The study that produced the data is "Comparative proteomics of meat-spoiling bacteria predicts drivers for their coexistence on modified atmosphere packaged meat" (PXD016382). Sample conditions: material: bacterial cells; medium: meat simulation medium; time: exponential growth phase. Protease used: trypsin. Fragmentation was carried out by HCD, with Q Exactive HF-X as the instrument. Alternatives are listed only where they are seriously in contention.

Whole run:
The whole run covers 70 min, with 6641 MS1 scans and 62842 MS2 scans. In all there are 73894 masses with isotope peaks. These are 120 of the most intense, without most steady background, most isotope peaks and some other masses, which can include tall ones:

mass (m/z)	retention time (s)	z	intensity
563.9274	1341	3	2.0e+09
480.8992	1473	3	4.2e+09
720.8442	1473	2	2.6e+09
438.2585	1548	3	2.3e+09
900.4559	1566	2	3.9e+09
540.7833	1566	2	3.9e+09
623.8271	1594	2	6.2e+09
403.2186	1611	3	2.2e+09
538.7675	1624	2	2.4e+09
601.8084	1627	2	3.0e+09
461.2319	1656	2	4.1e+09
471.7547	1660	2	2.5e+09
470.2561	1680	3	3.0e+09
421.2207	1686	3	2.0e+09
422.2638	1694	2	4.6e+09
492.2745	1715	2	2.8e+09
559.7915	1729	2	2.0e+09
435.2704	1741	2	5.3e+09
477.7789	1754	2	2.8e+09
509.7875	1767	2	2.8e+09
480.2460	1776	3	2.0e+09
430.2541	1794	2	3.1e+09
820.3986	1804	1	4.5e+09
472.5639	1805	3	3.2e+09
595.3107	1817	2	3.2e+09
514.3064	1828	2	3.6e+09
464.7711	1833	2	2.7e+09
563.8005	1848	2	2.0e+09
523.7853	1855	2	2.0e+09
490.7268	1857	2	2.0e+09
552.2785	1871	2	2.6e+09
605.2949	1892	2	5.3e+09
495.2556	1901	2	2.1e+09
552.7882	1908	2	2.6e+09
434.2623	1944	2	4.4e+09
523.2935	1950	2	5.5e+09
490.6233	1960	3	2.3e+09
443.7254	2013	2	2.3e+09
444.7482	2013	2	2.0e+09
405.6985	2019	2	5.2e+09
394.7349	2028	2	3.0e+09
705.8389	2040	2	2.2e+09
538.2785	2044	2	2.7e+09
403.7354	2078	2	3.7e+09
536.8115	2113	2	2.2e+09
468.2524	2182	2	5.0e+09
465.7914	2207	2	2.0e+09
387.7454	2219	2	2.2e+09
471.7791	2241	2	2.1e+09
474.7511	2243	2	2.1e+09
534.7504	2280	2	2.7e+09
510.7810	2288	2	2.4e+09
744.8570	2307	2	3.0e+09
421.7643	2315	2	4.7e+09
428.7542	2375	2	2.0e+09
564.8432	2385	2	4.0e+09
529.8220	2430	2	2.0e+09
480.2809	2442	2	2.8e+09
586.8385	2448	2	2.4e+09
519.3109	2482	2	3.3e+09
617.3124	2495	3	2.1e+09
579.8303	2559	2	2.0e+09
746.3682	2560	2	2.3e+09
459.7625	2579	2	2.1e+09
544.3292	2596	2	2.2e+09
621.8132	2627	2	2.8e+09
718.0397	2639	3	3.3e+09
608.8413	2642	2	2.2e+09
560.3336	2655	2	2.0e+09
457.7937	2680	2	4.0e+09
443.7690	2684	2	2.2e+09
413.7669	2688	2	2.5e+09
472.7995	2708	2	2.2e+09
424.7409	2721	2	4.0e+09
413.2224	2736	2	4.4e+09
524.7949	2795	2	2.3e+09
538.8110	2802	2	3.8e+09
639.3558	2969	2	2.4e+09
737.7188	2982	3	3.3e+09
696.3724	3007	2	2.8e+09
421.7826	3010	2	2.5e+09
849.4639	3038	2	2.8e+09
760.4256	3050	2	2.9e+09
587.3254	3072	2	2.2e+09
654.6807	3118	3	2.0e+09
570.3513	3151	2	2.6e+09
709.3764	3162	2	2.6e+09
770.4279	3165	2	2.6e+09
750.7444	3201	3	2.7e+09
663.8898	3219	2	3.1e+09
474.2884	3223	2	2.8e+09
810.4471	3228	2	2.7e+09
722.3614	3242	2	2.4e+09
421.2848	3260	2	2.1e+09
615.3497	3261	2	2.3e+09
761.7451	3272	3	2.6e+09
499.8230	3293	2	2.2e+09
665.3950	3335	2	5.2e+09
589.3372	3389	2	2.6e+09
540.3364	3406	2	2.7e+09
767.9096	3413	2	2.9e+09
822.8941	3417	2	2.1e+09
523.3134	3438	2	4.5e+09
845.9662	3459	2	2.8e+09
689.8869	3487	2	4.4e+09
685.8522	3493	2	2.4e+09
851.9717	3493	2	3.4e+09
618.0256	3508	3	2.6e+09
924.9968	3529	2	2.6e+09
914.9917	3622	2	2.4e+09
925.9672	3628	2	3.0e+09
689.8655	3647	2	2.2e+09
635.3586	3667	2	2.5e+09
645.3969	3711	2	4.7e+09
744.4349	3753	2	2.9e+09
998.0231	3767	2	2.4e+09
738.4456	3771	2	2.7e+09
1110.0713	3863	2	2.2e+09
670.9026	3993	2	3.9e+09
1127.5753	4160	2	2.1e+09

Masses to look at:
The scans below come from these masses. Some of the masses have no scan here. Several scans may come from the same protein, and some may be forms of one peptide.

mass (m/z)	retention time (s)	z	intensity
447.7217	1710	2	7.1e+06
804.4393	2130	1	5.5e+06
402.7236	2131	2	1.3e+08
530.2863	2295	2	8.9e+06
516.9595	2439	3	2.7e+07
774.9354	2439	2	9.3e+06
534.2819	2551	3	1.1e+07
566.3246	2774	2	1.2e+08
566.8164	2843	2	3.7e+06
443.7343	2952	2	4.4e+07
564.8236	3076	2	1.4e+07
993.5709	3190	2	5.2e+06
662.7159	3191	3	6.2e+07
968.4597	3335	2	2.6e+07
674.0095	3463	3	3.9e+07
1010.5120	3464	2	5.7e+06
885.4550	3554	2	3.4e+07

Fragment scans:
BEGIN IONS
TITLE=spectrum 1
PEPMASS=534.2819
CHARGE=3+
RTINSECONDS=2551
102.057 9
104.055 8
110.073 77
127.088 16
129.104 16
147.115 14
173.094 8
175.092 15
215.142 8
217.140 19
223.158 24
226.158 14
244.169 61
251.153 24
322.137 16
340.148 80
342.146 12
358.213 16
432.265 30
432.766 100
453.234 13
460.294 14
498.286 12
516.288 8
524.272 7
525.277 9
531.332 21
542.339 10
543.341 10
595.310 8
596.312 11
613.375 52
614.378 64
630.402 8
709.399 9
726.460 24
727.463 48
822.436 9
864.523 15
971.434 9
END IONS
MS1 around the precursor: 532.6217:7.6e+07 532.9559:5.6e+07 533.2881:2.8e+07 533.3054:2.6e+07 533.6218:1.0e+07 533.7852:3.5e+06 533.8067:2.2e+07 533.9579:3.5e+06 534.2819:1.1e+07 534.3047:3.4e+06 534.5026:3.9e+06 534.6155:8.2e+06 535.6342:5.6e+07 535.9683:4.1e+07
Sequence: ADGYGHGALEVATIAR
Probability correct: 0.60
Protein: Alanine racemase (alr, A0AAW9JZ65), if the peptide is right
Ions assigned:
* 110.073 = imm(H)
* 460.294 = y4
* 531.332 = y5
* 613.375 = y6-NH3
* 630.402 = y6
* 971.434 = b10

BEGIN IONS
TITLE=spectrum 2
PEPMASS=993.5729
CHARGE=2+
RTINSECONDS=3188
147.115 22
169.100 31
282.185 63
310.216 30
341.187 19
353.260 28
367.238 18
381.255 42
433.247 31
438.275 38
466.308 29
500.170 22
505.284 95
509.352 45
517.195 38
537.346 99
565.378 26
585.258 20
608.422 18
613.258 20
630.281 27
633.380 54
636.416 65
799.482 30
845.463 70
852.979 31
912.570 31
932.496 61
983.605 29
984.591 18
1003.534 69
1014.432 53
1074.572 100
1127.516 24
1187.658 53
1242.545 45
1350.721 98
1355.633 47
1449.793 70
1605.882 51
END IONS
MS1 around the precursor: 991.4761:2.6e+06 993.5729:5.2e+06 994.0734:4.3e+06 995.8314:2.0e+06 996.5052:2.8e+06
Sequence: APIVGVVYLAASPDKPNFK
Probability correct: 0.99
Protein: Biotin carboxyl carrier protein of acetyl-CoA carboxylase (accB, A0AAW9K7F7)
Ions assigned:
* 147.115 = y1
* 169.100 = b2
* 282.185 = b3
* 310.216 = int. PIV
* 341.187 = int. PDK
* 353.260 = a4
* 367.238 = int. PIVG
* 381.255 = b4
* 438.275 = b5
* 466.308 = int. PIVGV
* 505.284 = y4
* 509.352 = a6
* 537.346 = b6
* 565.378 = int. PIVGVV
* 608.422 = a7
* 633.380 = y5
* 636.416 = b7
* 799.482 = b8
* 845.463 = y7
* 852.979 = y16^2
* 912.570 = b9
* 932.496 = y8
* 983.605 = b10
* 1003.534 = y9
* 1074.572 = y10
* 1187.658 = y11
* 1350.721 = y12
* 1449.793 = y13
* 1605.882 = y15

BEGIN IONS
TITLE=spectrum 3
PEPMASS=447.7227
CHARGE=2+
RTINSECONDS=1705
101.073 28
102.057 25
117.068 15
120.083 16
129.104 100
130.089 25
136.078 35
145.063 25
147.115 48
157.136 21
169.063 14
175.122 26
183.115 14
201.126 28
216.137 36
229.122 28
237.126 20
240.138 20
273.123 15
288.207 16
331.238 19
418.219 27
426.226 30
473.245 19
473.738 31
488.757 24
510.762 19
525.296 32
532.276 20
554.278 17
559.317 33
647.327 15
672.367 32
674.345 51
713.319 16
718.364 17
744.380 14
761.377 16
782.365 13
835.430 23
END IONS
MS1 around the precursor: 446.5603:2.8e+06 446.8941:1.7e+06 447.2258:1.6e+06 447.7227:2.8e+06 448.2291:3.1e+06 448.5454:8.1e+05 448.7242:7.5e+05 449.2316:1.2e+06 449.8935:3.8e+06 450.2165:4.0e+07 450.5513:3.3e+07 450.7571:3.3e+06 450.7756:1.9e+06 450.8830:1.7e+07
Sequence: no confident match

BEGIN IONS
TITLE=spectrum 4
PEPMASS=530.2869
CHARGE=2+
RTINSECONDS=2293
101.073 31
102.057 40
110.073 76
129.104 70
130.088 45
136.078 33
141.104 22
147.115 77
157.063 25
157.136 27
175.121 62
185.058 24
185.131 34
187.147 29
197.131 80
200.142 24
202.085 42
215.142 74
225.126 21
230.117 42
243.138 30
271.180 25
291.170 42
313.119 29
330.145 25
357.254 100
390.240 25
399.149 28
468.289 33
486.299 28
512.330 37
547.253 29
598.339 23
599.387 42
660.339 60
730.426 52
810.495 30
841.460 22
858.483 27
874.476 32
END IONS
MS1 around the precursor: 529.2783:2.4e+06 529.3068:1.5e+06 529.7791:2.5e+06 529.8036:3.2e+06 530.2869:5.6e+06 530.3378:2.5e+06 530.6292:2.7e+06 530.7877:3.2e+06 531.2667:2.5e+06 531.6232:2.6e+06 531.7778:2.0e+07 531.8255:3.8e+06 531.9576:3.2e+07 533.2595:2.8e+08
Sequence: SNQMIEPIK
Probability correct: 0.99
Protein: Pyridoxal 5'-phosphate synthase subunit PdxT (pdxT, A0AAW9K801)
Ions assigned:
* 101.073 = imm(Q)
* 102.057 = imm(E)
* 129.104 = y1-H2O
* 130.088 = y1-NH3
* 147.115 = y1
* 185.058 = b2-NH3
* 202.085 = b2
* 313.119 = b3-NH3
* 330.145 = b3
* 357.254 = y3
* 468.289 = y4-H2O
* 486.299 = y4
* 599.387 = y5
* 730.426 = y6
* 841.460 = y7-NH3
* 858.483 = y7

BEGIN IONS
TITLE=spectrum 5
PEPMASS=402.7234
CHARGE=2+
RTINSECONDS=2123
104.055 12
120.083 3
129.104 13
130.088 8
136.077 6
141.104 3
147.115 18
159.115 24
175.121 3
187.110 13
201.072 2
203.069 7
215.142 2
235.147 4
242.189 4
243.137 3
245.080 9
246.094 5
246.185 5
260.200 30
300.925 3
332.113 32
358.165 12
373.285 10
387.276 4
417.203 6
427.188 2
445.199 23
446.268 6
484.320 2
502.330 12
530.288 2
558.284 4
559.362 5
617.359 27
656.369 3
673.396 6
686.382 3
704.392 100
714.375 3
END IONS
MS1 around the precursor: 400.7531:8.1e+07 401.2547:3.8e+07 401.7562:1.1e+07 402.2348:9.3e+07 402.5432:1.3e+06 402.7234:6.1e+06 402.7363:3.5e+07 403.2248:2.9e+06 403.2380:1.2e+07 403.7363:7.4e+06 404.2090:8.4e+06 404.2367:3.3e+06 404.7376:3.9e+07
Sequence: MNIAEVK
Probability correct: 0.90
Protein: Biotin carboxyl carrier protein of acetyl-CoA carboxylase (accB, A0AAW9K7F7)
Ions assigned:
* 104.055 = imm(M)
* 129.104 = y1-H2O
* 130.088 = y1-NH3
* 147.115 = y1
* 246.094 = b2
* 246.185 = y2
* 446.268 = y4
* 656.369 = y6-NH3
* 673.396 = y6

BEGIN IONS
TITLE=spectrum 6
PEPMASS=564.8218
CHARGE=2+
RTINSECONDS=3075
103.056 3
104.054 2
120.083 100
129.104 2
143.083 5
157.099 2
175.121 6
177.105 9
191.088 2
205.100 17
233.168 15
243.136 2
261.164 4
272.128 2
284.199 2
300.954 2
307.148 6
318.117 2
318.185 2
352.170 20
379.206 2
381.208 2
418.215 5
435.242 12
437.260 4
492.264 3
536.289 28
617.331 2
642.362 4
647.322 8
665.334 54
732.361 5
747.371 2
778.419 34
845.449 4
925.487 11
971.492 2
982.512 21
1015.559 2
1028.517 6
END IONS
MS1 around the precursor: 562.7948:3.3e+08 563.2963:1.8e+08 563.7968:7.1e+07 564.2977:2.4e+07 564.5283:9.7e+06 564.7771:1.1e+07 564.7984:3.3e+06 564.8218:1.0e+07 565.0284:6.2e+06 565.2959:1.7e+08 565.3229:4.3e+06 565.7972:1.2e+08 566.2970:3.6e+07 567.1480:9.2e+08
Sequence: LGIIDIEAER
Probability correct: 0.90
Protein: Pyridoxal 5'-phosphate synthase subunit PdxT (pdxT, A0AAW9K801)
Ions assigned:
* 175.121 = y1
* 284.199 = b3
* 617.331 = y5
* 732.361 = y6
* 845.449 = y7
* 1015.559 = y9
Probable second peptide in the scan: FGFIETPYR, 2+, precursor 565.30. Ions: b2 205.100, b3 352.170, y3 435.242, y4 536.289, y5 665.334, y6 778.419, y7 925.487, y8 982.512

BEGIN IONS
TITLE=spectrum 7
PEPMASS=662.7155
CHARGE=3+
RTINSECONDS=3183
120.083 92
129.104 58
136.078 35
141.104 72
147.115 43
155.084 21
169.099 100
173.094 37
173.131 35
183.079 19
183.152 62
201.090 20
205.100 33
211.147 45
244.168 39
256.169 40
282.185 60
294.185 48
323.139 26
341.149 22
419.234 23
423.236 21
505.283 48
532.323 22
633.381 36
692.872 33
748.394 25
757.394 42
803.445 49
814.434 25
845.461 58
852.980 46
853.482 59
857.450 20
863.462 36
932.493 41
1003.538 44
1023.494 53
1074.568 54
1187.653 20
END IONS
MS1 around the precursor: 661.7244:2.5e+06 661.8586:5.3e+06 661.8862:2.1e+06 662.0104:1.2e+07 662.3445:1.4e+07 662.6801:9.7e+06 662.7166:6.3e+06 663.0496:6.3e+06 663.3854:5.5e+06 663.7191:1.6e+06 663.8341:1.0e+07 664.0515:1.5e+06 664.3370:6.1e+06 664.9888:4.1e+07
The same neutral mass as scan 2, at another charge and at about the same time. Recurring here: scan 2's y4, y5, y7, y8, y9, y10, y11 and y16^2.
Sequence: APIVGVVYLAASPDKPNFK
Probability correct: 0.99
Protein: Biotin carboxyl carrier protein of acetyl-CoA carboxylase (accB, A0AAW9K7F7)
Ions assigned:
* 120.083 = imm(F)
* 129.104 = y1-H2O
* 136.078 = imm(Y)
* 141.104 = a2
* 147.115 = y1
* 169.099 = b2
* 183.152 = int. PI-CO
* 211.147 = int. PI
* 256.169 = int. VGV
* 282.185 = b3
* 294.185 = y2
* 419.234 = int. GVVY
* 423.236 = y7^2
* 505.283 = y4
* 633.381 = y5
* 803.445 = y15^2
* 845.461 = y7
* 852.980 = y16^2
* 853.482 = y16^2 isotope
* 932.493 = y8
* 1003.538 = y9
* 1074.568 = y10
* 1187.653 = y11

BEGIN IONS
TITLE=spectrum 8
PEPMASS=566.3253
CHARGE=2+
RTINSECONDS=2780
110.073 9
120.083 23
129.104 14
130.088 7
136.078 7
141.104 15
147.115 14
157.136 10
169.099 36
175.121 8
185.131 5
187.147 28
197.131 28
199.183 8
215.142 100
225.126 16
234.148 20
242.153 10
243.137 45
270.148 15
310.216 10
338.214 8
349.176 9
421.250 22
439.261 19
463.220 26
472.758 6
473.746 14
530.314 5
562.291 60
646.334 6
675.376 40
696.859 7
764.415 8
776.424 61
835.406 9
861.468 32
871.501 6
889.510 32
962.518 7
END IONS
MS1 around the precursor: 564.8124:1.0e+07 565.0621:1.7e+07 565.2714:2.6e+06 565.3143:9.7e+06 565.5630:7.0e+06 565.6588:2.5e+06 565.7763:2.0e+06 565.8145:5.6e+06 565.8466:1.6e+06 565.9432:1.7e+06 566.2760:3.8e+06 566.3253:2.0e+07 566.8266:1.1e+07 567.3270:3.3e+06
Sequence: ELLTIVNDSK
Probability correct: 0.99
Protein: Biotin carboxyl carrier protein of acetyl-CoA carboxylase (accB, A0AAW9K7F7)
Ions assigned:
* 129.104 = y1-H2O
* 130.088 = y1-NH3
* 147.115 = y1
* 215.142 = a2
* 225.126 = b2-H2O
* 234.148 = y2
* 243.137 = b2
* 338.214 = b3-H2O
* 349.176 = y3
* 439.261 = b4-H2O
* 463.220 = y4
* 562.291 = y5
* 675.376 = y6
* 776.424 = y7
* 871.501 = y8-H2O
* 889.510 = y8

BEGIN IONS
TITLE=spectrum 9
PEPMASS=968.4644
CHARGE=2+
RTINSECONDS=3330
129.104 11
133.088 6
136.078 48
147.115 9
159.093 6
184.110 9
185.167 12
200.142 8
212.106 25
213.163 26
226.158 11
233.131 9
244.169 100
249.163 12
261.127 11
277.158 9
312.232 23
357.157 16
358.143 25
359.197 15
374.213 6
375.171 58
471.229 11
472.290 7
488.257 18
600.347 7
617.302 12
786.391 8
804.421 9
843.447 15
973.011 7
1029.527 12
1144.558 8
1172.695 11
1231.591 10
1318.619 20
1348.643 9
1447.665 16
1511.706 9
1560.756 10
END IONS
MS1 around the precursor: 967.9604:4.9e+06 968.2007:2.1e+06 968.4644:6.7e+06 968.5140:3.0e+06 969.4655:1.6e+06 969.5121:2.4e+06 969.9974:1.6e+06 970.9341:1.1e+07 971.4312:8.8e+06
Sequence: NPYLESSDWGWQIDPK via the M+1 peak
Probability correct: 0.90
Ions assigned:
* 129.104 = y1-H2O
* 136.078 = imm(Y)
* 147.115 = y1
* 159.093 = imm(W)
* 184.110 = a2
* 212.106 = b2
* 226.158 = y2-H2O
* 233.131 = int. PY-CO
* 244.169 = y2
* 249.163 = int. YL-CO
* 261.127 = int. PY
* 277.158 = int. YL
* 357.157 = b3-H2O
* 358.143 = b3-NH3
* 359.197 = y3
* 374.213 = int. PYL
* 375.171 = b3
* 471.229 = b4-NH3
* 488.257 = b4
* 600.347 = y5
* 617.302 = b5
* 843.447 = y7
* 1029.527 = y8
* 1144.558 = y9
* 1231.591 = y10
* 1318.619 = y11
* 1447.665 = y12
* 1560.756 = y13
Probable second peptide in the scan: LVVLYDSNDISLDGPTSK, 2+, precursor 968.51. Ions: b2 213.163, b3 312.232, y8 804.421, y13 1348.643, y14 1511.706

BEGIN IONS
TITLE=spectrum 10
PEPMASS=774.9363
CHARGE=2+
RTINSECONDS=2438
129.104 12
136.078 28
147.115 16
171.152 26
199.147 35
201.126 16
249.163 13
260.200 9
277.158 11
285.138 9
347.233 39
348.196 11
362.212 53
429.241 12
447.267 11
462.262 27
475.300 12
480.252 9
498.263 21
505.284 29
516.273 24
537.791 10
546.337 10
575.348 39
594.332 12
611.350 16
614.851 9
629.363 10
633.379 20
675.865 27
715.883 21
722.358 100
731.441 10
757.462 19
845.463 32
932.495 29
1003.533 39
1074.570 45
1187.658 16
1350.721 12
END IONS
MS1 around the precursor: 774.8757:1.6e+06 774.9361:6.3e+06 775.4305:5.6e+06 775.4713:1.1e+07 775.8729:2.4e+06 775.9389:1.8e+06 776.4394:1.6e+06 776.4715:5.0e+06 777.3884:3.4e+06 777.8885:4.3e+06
Relative to scan 7, this peptide measures about 437.27 Da lighter. Recurring here: that scan's y1, y4, y5, y7, y8, y9, y10 and y11.
Sequence: VVYLAASPDKPNFK
Probability correct: 0.99
Protein: Biotin carboxyl carrier protein of acetyl-CoA carboxylase (accB, A0AAW9K7F7)
Ions assigned:
* 129.104 = y1-H2O
* 136.078 = imm(Y)
* 147.115 = y1
* 171.152 = a2
* 199.147 = b2
* 277.158 = y2-NH3
* 348.196 = int. YLA
* 362.212 = b3
* 447.267 = int. VYLA
* 475.300 = b4
* 505.284 = y4
* 537.791 = y10^2
* 546.337 = b5
* 594.332 = y11^2
* 633.379 = y5
* 675.865 = y12^2
* 845.463 = y7
* 932.495 = y8
* 1003.533 = y9
* 1074.570 = y10
* 1187.658 = y11
* 1350.721 = y12

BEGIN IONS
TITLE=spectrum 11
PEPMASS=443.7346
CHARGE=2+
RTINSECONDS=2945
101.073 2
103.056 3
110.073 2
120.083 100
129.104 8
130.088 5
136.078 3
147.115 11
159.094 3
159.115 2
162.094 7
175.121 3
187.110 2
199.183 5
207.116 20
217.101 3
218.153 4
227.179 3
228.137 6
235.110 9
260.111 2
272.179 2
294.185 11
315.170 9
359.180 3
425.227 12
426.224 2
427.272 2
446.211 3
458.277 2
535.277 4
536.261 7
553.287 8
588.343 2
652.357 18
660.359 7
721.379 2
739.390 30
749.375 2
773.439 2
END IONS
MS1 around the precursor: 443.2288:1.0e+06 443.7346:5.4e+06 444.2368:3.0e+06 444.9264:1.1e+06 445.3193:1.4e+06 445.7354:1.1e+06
Sequence: FKEMGFK
Probability correct: 0.90
Protein: 6-phospho-beta-glucosidase (KII88_03065, A0AB35FY45, Leuconostoc gelidum)
Ions assigned:
* 120.083 = imm(F)
* 130.088 = y1-NH3
* 147.115 = y1
* 294.185 = y2
* 536.261 = b4
* 721.379 = y6-H2O
* 739.390 = y6

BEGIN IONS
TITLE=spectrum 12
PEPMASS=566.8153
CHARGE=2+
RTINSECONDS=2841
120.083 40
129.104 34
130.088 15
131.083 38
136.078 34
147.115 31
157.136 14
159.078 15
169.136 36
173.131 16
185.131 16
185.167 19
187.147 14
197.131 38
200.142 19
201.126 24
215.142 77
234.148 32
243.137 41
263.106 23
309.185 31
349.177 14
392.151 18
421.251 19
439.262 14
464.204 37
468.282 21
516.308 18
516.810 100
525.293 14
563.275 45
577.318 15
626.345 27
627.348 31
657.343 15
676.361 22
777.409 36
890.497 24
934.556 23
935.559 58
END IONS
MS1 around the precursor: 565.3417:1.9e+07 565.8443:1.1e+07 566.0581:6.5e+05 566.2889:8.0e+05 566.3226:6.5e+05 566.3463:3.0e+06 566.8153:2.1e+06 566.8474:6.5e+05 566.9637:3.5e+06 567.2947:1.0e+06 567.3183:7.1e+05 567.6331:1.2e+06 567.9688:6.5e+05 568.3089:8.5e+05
Relative to scan 8, this peptide measures about 0.98 Da heavier. Recurring here: scan 8's b2, y1, y2 and y3. Shifted by that mass: that scan's y4 to 464.204, y5 to 563.275, y6 to 676.361, y7 to 777.409, y8 to 890.497.
Sequence: ELLTIVN[Deamidated]DSK
Probability correct: 0.99
Protein: Biotin carboxyl carrier protein of acetyl-CoA carboxylase (accB, A0AAW9K7F7)
Ions assigned:
* 129.104 = y1-H2O
* 130.088 = y1-NH3
* 147.115 = y1
* 215.142 = a2
* 234.148 = y2
* 243.137 = b2
* 349.177 = y3
* 439.262 = b4-H2O
* 464.204 = y4
* 563.275 = y5
* 676.361 = y6
* 777.409 = y7
* 890.497 = y8

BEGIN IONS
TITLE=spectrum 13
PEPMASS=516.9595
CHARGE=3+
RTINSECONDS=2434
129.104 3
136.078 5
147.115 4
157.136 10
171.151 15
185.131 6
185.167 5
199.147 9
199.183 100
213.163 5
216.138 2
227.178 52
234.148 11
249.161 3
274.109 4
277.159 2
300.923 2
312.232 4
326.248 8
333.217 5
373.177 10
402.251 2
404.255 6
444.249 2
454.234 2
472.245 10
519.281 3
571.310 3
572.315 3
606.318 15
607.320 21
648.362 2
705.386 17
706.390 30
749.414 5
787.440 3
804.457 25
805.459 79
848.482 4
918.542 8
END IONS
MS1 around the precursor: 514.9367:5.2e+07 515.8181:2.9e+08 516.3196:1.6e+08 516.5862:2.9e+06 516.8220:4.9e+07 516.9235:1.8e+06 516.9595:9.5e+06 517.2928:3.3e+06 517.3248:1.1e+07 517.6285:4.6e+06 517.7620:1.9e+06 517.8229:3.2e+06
Sequence: unknown

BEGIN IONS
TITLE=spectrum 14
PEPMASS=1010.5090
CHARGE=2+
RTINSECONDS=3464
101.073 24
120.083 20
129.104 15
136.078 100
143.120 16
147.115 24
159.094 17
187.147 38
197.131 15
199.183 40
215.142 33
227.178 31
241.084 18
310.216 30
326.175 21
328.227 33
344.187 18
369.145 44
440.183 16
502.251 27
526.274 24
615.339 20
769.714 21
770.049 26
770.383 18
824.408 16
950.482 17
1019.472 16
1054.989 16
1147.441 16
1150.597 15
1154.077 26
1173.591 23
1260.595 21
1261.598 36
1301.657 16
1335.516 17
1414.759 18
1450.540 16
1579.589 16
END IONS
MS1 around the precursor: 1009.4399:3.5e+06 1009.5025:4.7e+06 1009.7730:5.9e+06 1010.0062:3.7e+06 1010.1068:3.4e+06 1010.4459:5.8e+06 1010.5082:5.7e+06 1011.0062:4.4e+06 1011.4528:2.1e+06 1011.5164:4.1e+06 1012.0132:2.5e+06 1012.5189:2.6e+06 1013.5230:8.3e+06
Sequence: LTEFDLQMDNVVLHMSK
Probability correct: 0.90
Protein: Biotin carboxyl carrier protein of acetyl-CoA carboxylase (accB, A0AAW9K7F7)
Ions assigned:
* 101.073 = imm(Q)
* 120.083 = imm(F)
* 129.104 = y1-H2O
* 147.115 = y1
* 187.147 = a2
* 197.131 = b2-H2O
* 215.142 = b2
* 326.175 = b3-H2O
* 344.187 = b3
* 502.251 = y4
* 615.339 = y5
* 1173.591 = y10
* 1301.657 = y11

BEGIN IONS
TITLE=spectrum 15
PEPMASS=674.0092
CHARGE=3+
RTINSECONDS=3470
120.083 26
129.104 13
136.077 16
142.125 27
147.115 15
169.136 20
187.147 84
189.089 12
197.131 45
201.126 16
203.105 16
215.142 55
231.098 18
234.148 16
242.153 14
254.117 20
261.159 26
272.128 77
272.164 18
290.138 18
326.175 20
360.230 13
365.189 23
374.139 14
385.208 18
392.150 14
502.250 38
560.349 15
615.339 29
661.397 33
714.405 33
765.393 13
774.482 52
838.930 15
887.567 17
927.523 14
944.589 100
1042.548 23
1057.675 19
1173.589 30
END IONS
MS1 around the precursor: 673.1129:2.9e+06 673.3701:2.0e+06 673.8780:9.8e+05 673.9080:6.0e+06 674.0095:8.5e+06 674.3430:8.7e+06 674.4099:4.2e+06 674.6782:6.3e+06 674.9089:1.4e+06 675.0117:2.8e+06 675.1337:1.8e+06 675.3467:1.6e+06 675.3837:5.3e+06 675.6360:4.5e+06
Same neutral mass as scan 14, in a different charge state and at about the same time. The peaks in common include that scan's b2, y1, y4, y5 and y10.
Sequence: LTEFDLQMDNVVLHMSK
Probability correct: 0.99
Protein: Biotin carboxyl carrier protein of acetyl-CoA carboxylase (accB, A0AAW9K7F7)
Ions assigned:
* 120.083 = imm(F)
* 129.104 = y1-H2O
* 147.115 = y1
* 187.147 = a2
* 197.131 = b2-H2O
* 203.105 = int. TE-CO
* 215.142 = b2
* 231.098 = int. TE
* 234.148 = y2
* 242.153 = int. LQ
* 326.175 = b3-H2O
* 365.189 = y3
* 374.139 = int. EFD-H2O
* 392.150 = int. EFD
* 502.250 = y4
* 615.339 = y5
* 714.405 = y6
* 927.523 = y8
* 1042.548 = y9
* 1173.589 = y10
Probable second peptide in the scan: STTIGIITSLVNK, 2+, precursor 673.91. Ions: b2 189.089, y2 261.159, b3 290.138, y3 360.230, y5 560.349, y6 661.397, y7 774.482, y8 887.567, y9 944.589, y10 1057.675

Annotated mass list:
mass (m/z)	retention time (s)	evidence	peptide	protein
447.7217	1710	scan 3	unknown	-
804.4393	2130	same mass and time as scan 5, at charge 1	MNIAEVK	accB
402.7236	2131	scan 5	MNIAEVK	accB
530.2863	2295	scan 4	SNQMIEPIK	pdxT
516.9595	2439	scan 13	unknown	-
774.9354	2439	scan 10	VVYLAASPDKPNFK	accB
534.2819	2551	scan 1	ADGYGHGALEVATIAR (uncertain)	alr, if the peptide is right
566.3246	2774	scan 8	ELLTIVNDSK	accB
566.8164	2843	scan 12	ELLTIVN[Deamidated]DSK	accB
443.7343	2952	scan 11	FKEMGFK	6-phospho-beta-glucosidase (A0AB35FY45)
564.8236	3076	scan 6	LGIIDIEAER	pdxT
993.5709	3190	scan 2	APIVGVVYLAASPDKPNFK	accB
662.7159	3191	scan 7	APIVGVVYLAASPDKPNFK	accB
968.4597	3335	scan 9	NPYLESSDWGWQIDPK via the M+1 peak	-
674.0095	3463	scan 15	LTEFDLQMDNVVLHMSK	accB
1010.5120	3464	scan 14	LTEFDLQMDNVVLHMSK	accB
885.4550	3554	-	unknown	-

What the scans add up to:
- Scans 2, 5, 7, 8, 10, 12, 14 and 15: 5 peptides of Biotin carboxyl carrier protein of acetyl-CoA carboxylase (accB, A0AAW9K7F7). These scans cover residues 1-34 and 85-103 of its 156 residues.
- Scans 4 and 6: 2 peptides of Pyridoxal 5'-phosphate synthase subunit PdxT (pdxT, A0AAW9K801). These scans cover residues 57-65 and 98-107 of its 191 residues.